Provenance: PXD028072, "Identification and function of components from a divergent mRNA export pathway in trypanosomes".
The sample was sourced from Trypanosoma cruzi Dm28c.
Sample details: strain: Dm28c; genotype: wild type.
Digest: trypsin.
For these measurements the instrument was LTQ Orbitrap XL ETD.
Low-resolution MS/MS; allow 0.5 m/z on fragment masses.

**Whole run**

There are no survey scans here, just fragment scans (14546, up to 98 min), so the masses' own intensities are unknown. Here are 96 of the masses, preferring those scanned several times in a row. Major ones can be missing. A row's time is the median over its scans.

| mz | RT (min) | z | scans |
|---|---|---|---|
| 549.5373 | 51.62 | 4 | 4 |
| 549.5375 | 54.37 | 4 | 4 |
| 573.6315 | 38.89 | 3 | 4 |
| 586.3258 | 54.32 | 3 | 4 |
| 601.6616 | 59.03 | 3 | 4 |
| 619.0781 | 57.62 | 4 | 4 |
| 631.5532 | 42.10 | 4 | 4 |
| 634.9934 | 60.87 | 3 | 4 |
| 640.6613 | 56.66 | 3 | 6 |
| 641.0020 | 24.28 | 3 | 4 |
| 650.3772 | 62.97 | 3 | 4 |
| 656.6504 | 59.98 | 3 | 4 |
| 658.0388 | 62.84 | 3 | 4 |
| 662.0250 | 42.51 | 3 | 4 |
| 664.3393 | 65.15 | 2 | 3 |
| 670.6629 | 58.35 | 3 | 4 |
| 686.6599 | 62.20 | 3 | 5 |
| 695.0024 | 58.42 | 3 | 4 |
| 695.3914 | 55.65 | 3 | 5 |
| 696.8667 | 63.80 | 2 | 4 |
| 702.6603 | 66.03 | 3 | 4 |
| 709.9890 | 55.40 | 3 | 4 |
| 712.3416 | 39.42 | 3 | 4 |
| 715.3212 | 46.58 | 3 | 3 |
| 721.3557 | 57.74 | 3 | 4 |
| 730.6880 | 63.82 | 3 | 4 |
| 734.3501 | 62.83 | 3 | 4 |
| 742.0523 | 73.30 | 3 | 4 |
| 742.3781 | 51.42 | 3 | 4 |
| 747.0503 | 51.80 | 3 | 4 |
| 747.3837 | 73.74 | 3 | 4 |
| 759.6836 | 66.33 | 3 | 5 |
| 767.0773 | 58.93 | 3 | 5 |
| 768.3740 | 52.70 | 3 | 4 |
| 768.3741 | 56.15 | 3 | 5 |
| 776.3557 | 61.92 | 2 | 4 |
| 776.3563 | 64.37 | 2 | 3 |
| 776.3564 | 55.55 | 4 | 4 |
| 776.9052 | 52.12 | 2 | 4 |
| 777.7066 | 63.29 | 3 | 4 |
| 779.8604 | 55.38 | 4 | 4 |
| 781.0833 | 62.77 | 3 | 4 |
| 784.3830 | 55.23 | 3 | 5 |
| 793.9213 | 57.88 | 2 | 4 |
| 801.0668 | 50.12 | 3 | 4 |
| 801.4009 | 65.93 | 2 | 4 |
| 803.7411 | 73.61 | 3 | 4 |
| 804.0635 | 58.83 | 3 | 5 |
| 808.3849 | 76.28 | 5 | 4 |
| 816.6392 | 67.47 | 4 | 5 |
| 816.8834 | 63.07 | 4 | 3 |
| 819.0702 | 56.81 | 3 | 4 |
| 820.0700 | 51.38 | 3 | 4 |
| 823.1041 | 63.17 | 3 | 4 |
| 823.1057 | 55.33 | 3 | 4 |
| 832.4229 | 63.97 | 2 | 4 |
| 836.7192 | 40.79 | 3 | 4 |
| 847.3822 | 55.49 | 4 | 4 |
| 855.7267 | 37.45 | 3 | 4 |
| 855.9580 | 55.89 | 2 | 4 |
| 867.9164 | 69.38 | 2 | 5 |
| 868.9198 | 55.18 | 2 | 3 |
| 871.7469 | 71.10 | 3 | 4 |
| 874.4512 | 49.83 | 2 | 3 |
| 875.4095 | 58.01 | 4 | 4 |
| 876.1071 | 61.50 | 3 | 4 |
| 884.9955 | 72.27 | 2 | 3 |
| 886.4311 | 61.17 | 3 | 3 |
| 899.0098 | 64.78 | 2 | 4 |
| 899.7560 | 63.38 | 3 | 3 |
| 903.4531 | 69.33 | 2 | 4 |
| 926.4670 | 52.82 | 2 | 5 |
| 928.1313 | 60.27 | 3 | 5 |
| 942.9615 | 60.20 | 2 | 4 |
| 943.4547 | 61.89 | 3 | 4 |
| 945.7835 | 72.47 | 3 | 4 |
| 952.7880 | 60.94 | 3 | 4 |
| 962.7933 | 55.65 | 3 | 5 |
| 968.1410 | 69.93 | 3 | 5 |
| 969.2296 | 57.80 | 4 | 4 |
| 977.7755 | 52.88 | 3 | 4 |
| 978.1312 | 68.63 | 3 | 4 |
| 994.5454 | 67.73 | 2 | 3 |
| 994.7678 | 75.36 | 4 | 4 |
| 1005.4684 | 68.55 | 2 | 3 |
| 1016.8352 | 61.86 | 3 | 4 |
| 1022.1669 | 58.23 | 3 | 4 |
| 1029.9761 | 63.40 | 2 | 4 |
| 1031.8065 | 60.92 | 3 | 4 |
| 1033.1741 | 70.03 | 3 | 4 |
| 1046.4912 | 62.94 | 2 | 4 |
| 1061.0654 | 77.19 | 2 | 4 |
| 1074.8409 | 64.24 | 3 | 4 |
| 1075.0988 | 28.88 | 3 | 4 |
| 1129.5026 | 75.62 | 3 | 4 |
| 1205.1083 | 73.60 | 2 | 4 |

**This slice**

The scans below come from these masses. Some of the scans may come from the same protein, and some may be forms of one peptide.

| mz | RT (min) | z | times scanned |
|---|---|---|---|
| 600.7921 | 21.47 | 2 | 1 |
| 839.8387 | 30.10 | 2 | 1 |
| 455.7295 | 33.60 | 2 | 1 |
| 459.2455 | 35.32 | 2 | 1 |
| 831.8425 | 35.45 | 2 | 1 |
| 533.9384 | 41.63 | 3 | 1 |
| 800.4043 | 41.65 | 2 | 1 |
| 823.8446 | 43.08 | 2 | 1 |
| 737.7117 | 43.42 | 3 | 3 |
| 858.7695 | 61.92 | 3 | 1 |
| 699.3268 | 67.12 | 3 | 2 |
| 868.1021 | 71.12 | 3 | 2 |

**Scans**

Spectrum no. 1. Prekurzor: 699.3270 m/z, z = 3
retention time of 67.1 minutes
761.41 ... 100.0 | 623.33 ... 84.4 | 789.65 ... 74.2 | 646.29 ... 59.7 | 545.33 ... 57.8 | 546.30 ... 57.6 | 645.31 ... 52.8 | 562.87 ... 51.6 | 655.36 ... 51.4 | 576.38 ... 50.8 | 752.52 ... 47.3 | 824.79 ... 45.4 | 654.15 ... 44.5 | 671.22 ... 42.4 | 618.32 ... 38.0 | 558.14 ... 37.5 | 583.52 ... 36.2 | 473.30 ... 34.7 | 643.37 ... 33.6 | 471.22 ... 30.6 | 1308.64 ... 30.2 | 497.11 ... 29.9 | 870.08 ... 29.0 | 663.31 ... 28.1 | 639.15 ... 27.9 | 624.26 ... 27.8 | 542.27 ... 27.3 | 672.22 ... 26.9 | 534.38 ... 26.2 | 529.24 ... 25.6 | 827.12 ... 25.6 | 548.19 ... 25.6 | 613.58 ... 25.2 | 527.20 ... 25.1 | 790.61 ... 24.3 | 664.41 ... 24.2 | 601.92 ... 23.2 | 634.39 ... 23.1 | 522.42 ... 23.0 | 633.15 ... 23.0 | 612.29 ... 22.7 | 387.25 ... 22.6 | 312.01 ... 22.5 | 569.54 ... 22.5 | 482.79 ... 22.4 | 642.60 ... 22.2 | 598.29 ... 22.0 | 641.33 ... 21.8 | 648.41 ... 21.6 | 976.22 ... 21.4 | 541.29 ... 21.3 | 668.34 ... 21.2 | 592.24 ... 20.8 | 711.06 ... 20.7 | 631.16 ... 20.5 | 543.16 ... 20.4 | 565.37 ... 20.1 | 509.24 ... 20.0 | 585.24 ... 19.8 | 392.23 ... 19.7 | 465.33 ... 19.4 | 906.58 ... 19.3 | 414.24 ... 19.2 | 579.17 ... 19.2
Fragment ions: 392.23 = y3 +MNK | 789.65 = y7 | 618.32 = y11 2+ | 870.08 = y16 2+ | 576.38 = b7 | 497.11 = b11 2+ | 654.15 = b14 2+ +DTV | 711.06 = b15 2+ +L | 824.79 = b17 2+ +NL | 558.14 = b7-H2O | 655.36 = b8-H2O | 545.33 = b12-H2O 2+ or y5-NH3 | 645.31 = b14-H2O 2+ or a8 | 790.61 = y7 isotope
Sequence: SGAAASMPGMMDTVLNLGMNK
Conf.: highly likely, 90%
Other possibilities: none in contention
Protein: Pyruvate, phosphate dikinase (C3747_44g137, A0A2V2WXN9)

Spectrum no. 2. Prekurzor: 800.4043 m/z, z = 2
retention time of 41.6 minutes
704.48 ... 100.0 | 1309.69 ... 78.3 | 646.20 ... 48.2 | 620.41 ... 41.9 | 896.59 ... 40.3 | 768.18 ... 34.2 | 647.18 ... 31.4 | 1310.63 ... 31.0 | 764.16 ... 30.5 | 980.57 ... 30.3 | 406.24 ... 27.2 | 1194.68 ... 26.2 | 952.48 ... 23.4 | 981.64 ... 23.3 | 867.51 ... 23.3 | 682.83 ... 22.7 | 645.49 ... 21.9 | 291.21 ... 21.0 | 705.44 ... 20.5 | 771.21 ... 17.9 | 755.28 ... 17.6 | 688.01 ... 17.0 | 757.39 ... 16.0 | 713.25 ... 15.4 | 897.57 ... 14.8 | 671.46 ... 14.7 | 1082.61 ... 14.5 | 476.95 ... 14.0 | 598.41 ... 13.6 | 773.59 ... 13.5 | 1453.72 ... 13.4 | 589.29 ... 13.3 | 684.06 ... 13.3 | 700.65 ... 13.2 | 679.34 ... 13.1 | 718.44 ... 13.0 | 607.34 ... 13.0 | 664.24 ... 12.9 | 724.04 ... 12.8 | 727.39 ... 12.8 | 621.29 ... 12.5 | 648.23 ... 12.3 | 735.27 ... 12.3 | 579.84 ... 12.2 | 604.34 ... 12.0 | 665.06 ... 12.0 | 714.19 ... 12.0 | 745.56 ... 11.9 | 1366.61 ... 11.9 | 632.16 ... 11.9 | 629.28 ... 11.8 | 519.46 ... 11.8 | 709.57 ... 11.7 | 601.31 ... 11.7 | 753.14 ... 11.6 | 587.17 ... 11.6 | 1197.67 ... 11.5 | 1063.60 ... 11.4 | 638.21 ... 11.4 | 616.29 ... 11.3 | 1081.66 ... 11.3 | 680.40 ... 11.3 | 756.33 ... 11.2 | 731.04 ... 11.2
Fragment ions: 291.21 = y3 +GSK | 406.24 = y4 +D | 519.46 = y5 +L | 620.41 = y6 +T | 896.59 = y8 +YI | 1197.67 = y11 +EGD | 589.29 = b5 | 704.48 = b6 +D | 867.51 = b7 +Y | 980.57 = b8 +I | 1081.66 = b9 +T | 1194.68 = b10 +L | 1309.69 = b11 +D | 1366.61 = b12 +G | 1453.72 = b13 +S | 1063.60 = b9-H2O | 621.29 = y6 isotope | 705.44 = b6 isotope | 897.57 = y8 isotope | 981.64 = b8 isotope | 1310.63 = b11 isotope
Sequence: VFREGDYITLDGSK
Conf.: almost certain, 99%
Other possibilities: none in contention
Protein: Pyruvate, phosphate dikinase (C3747_44g137, A0A2V2WXN9)

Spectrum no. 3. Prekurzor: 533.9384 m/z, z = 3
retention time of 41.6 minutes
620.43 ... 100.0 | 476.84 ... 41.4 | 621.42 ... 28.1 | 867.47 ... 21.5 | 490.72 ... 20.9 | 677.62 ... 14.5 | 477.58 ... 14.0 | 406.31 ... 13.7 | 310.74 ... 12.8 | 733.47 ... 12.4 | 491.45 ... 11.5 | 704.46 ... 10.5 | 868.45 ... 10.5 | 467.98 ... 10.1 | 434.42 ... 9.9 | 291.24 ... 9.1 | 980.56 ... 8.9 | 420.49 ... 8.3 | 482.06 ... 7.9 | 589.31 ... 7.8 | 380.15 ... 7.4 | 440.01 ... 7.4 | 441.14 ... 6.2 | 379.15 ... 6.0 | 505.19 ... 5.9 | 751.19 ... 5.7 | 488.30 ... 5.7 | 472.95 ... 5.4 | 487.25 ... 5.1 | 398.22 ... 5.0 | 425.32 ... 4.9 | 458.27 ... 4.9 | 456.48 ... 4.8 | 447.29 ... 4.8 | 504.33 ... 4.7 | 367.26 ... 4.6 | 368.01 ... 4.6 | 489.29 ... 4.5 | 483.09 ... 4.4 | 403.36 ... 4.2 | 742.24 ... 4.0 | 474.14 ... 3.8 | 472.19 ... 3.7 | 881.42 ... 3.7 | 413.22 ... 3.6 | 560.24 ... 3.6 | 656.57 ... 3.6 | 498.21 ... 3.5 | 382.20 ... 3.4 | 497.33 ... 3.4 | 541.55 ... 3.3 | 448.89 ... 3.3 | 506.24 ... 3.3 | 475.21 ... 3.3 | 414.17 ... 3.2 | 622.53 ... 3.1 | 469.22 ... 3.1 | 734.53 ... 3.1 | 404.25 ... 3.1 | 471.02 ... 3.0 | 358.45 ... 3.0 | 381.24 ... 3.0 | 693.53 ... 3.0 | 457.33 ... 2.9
Same neutral mass as scan 2, in a different charge state and at about the same time. Recurring here: that scan's b6, b7, b8, y3, y4 and y6.
Fragment ions: 291.24 = y3 +GSK | 406.31 = y4 +D | 620.43 = y6 +TL | 310.74 = y6 2+ | 733.47 = y7 +I | 367.26 = y7 2+ | 448.89 = y8 2+ +Y | 677.62 = y12 2+ | 403.36 = b3 +VFR | 704.46 = b6 +EGD | 867.47 = b7 +Y | 434.42 = b7 2+ | 980.56 = b8 +I | 490.72 = b8 2+ | 621.42 = y6 isotope | 734.53 = y7 isotope | 868.45 = b7 isotope
Sequence: VFREGDYITLDGSK
Conf.: almost certain, 99%
Other possibilities: none in contention
Protein: Pyruvate, phosphate dikinase (C3747_44g137, A0A2V2WXN9)

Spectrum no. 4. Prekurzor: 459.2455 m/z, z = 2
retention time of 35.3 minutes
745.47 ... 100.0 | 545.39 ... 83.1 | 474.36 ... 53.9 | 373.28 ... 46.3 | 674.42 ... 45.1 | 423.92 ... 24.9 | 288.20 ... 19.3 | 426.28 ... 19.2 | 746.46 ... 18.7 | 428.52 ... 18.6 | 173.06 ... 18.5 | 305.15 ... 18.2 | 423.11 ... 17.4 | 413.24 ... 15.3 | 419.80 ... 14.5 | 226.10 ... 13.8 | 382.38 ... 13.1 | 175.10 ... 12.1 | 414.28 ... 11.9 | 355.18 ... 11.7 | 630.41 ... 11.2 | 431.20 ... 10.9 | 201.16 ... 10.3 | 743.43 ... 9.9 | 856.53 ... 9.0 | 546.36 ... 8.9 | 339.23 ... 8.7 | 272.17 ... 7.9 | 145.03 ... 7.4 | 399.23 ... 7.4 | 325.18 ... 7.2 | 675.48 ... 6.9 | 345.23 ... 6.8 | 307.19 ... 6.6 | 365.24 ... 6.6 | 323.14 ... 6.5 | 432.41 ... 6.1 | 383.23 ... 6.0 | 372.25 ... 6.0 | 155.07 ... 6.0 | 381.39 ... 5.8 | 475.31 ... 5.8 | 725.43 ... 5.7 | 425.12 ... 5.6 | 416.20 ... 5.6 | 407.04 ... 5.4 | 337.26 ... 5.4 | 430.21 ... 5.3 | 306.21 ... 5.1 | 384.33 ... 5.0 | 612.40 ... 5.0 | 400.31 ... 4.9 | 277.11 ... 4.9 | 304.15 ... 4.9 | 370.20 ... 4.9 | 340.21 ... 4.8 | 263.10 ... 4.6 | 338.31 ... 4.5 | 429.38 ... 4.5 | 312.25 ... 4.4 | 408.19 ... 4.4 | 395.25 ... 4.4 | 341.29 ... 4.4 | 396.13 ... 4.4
Fragment ions: 175.10 = y1 +R | 288.20 = y2 +I | 474.36 = y3 +W | 545.39 = y4 +A | 674.42 = y5 +E | 745.47 = y6 +A | 423.92 = y7 2+ +T | 173.06 = b2 +AT | 373.28 = b4 +AE | 630.41 = b6 +AW | 743.43 = b7 +I | 155.07 = b2-H2O | 226.10 = b3-H2O | 355.18 = b4-H2O | 426.28 = b5-H2O | 612.40 = b6-H2O | 725.43 = b7-H2O | 345.23 = a4 | 475.31 = y3 isotope | 546.36 = y4 isotope | 675.48 = y5 isotope | 746.46 = y6 isotope
Sequence: ATAEAWIR
Conf.: almost certain, 99%
Other possibilities: none in contention
Protein: Pyruvate, phosphate dikinase (C3747_44g137, A0A2V2WXN9)

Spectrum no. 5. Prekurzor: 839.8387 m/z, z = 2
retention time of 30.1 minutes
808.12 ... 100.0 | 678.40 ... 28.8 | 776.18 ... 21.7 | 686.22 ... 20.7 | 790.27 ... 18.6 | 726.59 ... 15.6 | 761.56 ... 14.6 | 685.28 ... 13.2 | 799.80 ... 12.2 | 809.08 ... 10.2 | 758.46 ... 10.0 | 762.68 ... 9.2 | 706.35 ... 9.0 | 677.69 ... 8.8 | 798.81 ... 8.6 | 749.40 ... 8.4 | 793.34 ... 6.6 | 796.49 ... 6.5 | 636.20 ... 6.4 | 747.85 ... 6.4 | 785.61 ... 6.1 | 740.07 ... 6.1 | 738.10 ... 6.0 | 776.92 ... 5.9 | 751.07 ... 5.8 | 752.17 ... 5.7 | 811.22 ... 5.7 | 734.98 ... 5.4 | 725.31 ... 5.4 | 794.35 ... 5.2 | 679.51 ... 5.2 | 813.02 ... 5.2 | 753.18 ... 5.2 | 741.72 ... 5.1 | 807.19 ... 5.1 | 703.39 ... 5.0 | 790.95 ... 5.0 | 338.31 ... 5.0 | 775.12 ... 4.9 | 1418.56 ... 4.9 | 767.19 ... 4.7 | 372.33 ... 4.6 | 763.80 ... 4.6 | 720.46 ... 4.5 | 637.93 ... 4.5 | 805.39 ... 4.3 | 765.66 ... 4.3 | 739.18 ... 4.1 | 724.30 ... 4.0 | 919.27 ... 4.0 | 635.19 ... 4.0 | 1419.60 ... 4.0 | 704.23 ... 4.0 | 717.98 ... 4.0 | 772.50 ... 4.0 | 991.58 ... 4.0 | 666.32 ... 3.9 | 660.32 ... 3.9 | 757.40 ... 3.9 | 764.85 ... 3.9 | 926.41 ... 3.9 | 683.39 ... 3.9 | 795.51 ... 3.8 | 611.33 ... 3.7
Fragment ions: 338.31 = y2 +YR | 678.40 = y5 +PEN | 926.41 = y7 +TM(+15.99) | 666.32 = y10 2+ +M(+15.99)EE | 1418.56 = y11 +S | 758.46 = y12 2+ +P | 660.32 = y5-H2O | 749.40 = y12-H2O 2+ | 725.31 = a6 | 679.51 = y5 isotope | 1419.60 = y11 isotope
Sequence: YPSM(+15.99)EETM(+15.99)PENYR
Conf.: almost certain, 98%
Other possibilities: none in contention
Protein: Pyruvate, phosphate dikinase (C3747_44g137, A0A2V2WXN9)

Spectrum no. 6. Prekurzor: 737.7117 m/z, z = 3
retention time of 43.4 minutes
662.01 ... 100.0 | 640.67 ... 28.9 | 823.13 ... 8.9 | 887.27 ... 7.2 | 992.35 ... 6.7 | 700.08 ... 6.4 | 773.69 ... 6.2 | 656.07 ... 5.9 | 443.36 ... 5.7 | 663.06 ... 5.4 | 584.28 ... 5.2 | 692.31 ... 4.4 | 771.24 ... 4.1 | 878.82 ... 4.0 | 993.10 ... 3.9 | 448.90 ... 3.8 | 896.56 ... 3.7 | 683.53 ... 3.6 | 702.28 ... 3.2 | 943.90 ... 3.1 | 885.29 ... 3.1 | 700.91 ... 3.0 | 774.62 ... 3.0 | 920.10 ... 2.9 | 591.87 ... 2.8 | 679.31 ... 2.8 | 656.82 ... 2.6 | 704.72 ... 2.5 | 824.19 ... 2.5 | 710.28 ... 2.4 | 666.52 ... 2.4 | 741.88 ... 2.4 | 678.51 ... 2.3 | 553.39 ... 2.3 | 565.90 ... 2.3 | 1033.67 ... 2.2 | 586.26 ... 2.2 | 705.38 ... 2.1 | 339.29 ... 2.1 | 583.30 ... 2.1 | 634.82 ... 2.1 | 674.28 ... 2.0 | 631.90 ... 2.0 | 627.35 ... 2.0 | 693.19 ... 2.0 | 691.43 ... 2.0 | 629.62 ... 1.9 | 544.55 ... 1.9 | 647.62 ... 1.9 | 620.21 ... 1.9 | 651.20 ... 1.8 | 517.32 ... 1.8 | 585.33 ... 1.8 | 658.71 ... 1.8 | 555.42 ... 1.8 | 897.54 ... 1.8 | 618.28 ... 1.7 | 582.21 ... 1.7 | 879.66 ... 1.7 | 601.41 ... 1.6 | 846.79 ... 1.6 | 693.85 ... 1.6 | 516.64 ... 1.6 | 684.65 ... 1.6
Fragment ions: 443.36 = y5 | 896.56 = y9 | 823.13 = y15 2+ | 662.01 = y18 3+ +PLQ | 666.52 = b6 | 897.54 = y9 isotope
Sequence: IDPLQVDHLM(+15.99)HPNIEPGAAK
Conf.: almost certain, 98%
Other possibilities: none in contention
Protein: Pyruvate, phosphate dikinase (C3747_44g137, A0A2V2WXN9)

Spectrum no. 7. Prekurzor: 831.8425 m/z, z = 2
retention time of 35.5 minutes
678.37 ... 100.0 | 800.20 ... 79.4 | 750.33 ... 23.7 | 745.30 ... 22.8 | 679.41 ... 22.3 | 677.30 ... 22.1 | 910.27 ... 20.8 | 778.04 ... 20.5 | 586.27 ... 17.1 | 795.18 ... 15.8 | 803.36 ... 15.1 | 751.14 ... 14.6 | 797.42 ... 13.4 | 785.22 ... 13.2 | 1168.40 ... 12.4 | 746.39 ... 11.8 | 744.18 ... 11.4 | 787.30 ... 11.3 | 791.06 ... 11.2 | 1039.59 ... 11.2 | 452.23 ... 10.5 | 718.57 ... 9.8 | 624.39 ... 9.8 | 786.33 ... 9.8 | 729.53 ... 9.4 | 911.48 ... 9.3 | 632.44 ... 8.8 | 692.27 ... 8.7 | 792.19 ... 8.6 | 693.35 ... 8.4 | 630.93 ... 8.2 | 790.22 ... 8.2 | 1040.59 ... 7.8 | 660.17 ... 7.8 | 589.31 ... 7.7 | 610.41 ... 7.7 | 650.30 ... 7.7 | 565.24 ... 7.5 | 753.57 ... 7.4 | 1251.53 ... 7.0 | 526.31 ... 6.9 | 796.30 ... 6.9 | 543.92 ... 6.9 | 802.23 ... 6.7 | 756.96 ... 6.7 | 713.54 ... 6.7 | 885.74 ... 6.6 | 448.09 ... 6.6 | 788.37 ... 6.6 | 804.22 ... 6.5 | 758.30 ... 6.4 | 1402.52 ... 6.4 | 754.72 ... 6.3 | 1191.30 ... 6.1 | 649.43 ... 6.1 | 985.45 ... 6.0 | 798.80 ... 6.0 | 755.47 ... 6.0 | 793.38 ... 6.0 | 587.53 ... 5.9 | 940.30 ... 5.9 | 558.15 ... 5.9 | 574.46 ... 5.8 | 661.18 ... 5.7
Against scan 5, this peptide measures about 15.99 Da lighter. Shared peaks include that scan's y5. Shifted by that mass, divided by the ion's charge: that scan's y7 to 910.27, y11 to 1402.52, y12 2+ to 750.33.
Fragment ions: 452.23 = y3 +NYR | 678.37 = y5 +PE | 910.27 = y7 +TM | 1039.59 = y8 +E | 1168.40 = y9 +E | 1402.52 = y11 +SM(+15.99) | 750.33 = y12 2+ +P | 624.39 = b5 | 985.45 = b8 +ETM | 679.41 = y5 isotope | 1040.59 = y8 isotope
Sequence: YPSM(+15.99)EETMPENYR
Conf.: almost certain, 99%
Other possibilities: none in contention
Protein: Pyruvate, phosphate dikinase (C3747_44g137, A0A2V2WXN9)

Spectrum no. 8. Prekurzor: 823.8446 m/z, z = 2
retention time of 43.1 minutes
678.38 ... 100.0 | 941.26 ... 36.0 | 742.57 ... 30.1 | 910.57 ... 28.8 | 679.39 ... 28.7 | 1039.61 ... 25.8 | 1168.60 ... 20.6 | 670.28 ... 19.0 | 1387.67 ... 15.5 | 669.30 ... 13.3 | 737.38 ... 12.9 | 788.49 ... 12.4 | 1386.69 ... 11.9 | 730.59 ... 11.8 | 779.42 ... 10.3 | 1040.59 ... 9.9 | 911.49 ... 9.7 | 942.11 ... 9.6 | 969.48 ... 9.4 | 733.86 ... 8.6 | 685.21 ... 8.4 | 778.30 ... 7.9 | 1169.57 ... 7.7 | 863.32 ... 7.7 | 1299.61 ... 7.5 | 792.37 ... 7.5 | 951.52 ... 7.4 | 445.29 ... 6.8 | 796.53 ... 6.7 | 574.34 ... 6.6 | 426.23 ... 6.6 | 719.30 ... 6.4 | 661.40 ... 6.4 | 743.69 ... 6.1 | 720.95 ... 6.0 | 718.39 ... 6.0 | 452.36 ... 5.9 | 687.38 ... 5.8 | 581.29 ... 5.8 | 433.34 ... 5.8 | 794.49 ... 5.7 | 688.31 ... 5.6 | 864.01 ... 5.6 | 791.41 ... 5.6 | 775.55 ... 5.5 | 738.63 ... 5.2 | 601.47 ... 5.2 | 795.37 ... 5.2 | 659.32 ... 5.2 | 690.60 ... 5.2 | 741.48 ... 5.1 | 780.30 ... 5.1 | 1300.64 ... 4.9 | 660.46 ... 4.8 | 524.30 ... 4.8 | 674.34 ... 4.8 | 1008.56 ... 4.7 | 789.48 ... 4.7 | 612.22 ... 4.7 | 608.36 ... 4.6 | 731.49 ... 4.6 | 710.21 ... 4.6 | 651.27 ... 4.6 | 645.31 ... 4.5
Relative to scan 7, this peptide measures about 16.00 Da lighter. The peaks in common include that scan's y3, y5, y7, y8 and y9. Moved by the same mass, divided by the ion's charge: that scan's b5 to 608.36, b8 to 969.48, y11 to 1386.69, y12 2+ to 742.57.
Fragment ions: 452.36 = y3 +NYR | 581.29 = y4 +E | 678.38 = y5 +P | 910.57 = y7 +TM | 1039.61 = y8 +E | 1168.60 = y9 +E | 1299.61 = y10 +M | 1386.69 = y11 +S | 742.57 = y12 2+ +P | 608.36 = b5 | 737.38 = b6 +E | 969.48 = b8 +TM | 661.40 = y5-NH3 | 791.41 = y6-H2O | 792.37 = y6-NH3 | 719.30 = b6-H2O | 951.52 = b8-H2O | 679.39 = y5 isotope | 911.49 = y7 isotope | 1040.59 = y8 isotope | 1169.57 = y9 isotope | 1300.64 = y10 isotope
Sequence: YPSMEETMPENYR
Conf.: almost certain, 99%
Other possibilities: none in contention
Protein: Pyruvate, phosphate dikinase (C3747_44g137, A0A2V2WXN9)

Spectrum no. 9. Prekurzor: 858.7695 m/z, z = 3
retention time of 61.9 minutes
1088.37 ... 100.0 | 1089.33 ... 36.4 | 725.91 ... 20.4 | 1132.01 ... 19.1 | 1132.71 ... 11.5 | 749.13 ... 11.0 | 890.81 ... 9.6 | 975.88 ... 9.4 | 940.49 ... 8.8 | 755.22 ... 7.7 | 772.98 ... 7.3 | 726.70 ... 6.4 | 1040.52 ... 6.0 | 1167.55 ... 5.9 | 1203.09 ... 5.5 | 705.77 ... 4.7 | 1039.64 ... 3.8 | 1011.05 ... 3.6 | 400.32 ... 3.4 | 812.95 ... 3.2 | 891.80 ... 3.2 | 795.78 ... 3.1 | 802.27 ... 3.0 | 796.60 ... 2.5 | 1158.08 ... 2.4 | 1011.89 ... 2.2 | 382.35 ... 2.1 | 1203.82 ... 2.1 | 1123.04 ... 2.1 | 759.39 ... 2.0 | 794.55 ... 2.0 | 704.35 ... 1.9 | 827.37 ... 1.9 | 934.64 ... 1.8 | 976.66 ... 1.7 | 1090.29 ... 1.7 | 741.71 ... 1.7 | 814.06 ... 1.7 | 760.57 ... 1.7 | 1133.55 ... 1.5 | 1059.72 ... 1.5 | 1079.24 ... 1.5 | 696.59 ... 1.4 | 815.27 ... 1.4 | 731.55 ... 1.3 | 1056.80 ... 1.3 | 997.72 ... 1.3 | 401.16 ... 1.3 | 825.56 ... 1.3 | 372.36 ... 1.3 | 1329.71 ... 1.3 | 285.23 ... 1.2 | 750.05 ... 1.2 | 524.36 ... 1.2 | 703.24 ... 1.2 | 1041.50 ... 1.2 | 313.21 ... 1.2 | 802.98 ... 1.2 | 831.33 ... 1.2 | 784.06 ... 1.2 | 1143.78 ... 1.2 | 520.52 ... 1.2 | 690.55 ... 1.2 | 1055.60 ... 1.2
Fragment ions: 975.88 = y18 2+ | 1011.05 = y19 2+ +A | 1039.64 = y20 2+ +G | 1088.37 = y21 2+ +P | 725.91 = y21 3+ | 1132.01 = y22 2+ +S | 1167.55 = y23 2+ +A | 1203.09 = y24 2+ +A | 802.27 = y24 3+ | 400.32 = b5 | 759.39 = y6-NH3 | 1158.08 = y23-H2O 2+ | 382.35 = b5-H2O | 749.13 = y22-H2O 3+ or y22-NH3 3+ | 890.81 = y16 2+ or b20-H2O 2+ | 401.16 = b5 isotope
Sequence: GLAASPGAAVGQIVFDADSAKEWSAR
Conf.: highly likely, 90%
Other possibilities: none in contention
Protein: Pyruvate, phosphate dikinase (C3747_44g137, A0A2V2WXN9)

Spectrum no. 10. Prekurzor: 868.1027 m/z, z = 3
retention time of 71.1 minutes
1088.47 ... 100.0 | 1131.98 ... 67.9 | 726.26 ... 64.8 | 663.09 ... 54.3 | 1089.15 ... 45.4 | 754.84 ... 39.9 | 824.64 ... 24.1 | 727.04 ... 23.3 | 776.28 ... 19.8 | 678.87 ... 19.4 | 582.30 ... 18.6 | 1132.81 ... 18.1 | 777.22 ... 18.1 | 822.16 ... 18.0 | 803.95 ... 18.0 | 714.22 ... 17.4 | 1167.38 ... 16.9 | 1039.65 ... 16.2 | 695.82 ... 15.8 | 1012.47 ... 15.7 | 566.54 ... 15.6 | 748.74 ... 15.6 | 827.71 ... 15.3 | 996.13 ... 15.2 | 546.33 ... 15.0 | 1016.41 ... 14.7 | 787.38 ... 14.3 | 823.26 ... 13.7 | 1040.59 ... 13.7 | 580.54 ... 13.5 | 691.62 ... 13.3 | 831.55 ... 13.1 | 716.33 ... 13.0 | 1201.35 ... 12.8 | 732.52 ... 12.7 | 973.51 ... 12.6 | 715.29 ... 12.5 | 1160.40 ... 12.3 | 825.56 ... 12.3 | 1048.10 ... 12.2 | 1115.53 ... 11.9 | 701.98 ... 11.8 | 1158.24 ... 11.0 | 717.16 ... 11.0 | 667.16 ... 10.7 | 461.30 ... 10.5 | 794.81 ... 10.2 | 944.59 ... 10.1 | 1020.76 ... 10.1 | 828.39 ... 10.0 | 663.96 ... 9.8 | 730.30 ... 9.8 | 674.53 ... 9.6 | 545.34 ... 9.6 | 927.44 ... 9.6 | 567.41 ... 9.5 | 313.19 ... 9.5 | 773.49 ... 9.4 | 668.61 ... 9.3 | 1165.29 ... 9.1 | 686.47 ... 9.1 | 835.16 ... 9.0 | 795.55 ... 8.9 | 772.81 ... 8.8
Fragment ions: 776.28 = y6 | 1039.65 = y20 2+ | 1088.47 = y21 2+ +P | 1131.98 = y22 2+ +S | 754.84 = y22 3+ | 1167.38 = y23 2+ +A | 582.30 = b7 | 835.16 = b18 2+
Sequence: (+27.99)-GLAASPGAAVGQIVFDADSAKEWSAR
Conf.: less likely, 30%
Other possibilities: something else (more likely than not, 70%)
Protein: Pyruvate, phosphate dikinase (C3747_44g137, A0A2V2WXN9), if the peptide is right

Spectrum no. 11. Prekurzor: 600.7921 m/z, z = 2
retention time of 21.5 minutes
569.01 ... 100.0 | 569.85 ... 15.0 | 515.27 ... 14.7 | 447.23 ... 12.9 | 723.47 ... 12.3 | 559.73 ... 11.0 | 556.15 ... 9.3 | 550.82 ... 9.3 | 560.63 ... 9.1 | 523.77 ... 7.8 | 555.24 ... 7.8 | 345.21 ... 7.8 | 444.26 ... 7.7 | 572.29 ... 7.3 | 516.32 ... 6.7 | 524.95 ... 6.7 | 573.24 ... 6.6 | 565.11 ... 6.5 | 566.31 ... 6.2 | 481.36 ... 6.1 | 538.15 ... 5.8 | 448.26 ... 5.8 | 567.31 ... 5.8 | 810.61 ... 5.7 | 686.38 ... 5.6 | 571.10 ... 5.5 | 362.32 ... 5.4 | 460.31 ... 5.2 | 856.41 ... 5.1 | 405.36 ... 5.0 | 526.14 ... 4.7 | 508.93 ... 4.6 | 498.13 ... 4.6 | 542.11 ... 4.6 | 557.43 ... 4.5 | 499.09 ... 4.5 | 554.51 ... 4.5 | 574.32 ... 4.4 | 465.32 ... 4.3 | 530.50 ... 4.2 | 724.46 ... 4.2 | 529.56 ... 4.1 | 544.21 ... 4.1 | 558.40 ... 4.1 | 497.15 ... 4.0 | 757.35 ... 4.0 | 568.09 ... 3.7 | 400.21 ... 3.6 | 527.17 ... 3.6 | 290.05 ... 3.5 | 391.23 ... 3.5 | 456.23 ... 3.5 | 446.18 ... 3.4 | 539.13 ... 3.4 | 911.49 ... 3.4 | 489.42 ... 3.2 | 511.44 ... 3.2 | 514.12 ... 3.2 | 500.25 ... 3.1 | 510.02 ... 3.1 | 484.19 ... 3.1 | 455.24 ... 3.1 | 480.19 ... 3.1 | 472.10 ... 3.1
Fragment ions: 345.21 = y3 +VAR | 444.26 = y4 +V | 515.27 = y5 +A | 723.47 = y7 +HA | 911.49 = y9 +TS | 290.05 = b3 +(+27.99)-GGM(+15.99) | 391.23 = b4 +T | 686.38 = b7 +SHA | 757.35 = b8 +A | 856.41 = b9 +V | 447.23 = y9-H2O 2+ | 516.32 = y5 isotope | 724.46 = y7 isotope
Sequence: (+27.99)-GGM(+15.99)TSHAAVVAR
Conf.: more likely than not, 80%
Other possibilities: something else (less likely, 20%)
Protein: Pyruvate, phosphate dikinase (C3747_44g137, A0A2V2WXN9), if the peptide is right

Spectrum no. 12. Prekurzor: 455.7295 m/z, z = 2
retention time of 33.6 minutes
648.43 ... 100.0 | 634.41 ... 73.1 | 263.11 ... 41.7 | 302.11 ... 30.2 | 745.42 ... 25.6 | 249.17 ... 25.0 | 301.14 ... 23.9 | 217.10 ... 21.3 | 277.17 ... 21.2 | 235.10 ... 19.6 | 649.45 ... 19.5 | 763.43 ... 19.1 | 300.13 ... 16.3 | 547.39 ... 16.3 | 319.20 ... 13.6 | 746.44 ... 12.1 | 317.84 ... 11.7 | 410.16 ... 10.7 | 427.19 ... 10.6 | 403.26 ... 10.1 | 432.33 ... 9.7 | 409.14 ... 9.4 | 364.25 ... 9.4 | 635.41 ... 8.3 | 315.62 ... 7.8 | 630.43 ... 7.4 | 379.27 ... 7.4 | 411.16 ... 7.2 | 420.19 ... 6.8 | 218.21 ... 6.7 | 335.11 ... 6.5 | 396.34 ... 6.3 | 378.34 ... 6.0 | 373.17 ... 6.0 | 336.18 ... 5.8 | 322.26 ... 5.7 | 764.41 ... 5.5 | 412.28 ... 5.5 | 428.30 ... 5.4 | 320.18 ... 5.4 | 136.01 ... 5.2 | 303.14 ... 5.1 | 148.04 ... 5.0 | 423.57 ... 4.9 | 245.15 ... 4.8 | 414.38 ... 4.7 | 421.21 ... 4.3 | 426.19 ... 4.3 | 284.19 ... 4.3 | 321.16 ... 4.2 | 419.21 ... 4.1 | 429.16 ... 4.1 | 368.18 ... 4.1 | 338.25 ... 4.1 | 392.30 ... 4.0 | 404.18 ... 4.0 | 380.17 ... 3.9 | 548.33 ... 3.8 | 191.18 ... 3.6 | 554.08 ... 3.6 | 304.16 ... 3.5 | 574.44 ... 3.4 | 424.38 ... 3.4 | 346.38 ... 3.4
Fragment ions: 218.21 = y2 +AK | 319.20 = y3 +T | 432.33 = y4 +L | 547.39 = y5 +D | 648.43 = y6 +T | 763.43 = y7 +D | 263.11 = b2 +FD | 364.25 = b3 +T | 764.41 = b7 | 301.14 = y3-H2O | 414.38 = y4-H2O | 630.43 = y6-H2O | 745.42 = y7-H2O | 245.15 = b2-H2O | 235.10 = a2 | 548.33 = y5 isotope | 649.45 = y6 isotope
Sequence: FDTDLTAK
Conf.: almost certain, 99%
Other possibilities: none in contention
Protein: Pyruvate, phosphate dikinase (C3747_44g137, A0A2V2WXN9)

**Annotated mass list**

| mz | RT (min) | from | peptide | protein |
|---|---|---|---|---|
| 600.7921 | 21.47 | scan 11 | (+27.99)-GGM(+15.99)TSHAAVVAR (uncertain) | Pyruvate, phosphate dikinase (A0A2V2WXN9), if the peptide is right |
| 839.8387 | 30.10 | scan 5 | YPSM(+15.99)EETM(+15.99)PENYR | Pyruvate, phosphate dikinase (A0A2V2WXN9) |
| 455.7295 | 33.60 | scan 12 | FDTDLTAK | Pyruvate, phosphate dikinase (A0A2V2WXN9) |
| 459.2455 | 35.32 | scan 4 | ATAEAWIR | Pyruvate, phosphate dikinase (A0A2V2WXN9) |
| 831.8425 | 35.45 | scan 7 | YPSM(+15.99)EETMPENYR | Pyruvate, phosphate dikinase (A0A2V2WXN9) |
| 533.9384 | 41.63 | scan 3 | VFREGDYITLDGSK | Pyruvate, phosphate dikinase (A0A2V2WXN9) |
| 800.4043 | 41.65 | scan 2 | VFREGDYITLDGSK | Pyruvate, phosphate dikinase (A0A2V2WXN9) |
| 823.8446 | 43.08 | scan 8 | YPSMEETMPENYR | Pyruvate, phosphate dikinase (A0A2V2WXN9) |
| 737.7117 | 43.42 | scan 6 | IDPLQVDHLM(+15.99)HPNIEPGAAK | Pyruvate, phosphate dikinase (A0A2V2WXN9) |
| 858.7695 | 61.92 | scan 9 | GLAASPGAAVGQIVFDADSAKEWSAR | Pyruvate, phosphate dikinase (A0A2V2WXN9) |
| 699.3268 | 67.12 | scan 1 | SGAAASMPGMMDTVLNLGMNK | Pyruvate, phosphate dikinase (A0A2V2WXN9) |
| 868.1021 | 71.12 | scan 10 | (+27.99)-GLAASPGAAVGQIVFDADSAKEWSAR (only a guess) | Pyruvate, phosphate dikinase (A0A2V2WXN9), if the peptide is right |

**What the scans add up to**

- Scans 1, 2, 3, 4, 5, 6, 7, 8, 9 and 12: 7 peptides of Pyruvate, phosphate dikinase (C3747_44g137, A0A2V2WXN9). These scans cover residues 98-126, 173-180, 319-331, 396-415, 423-448 and 515-528 of its 913 residues. Scans 10 and 11 may belong here too.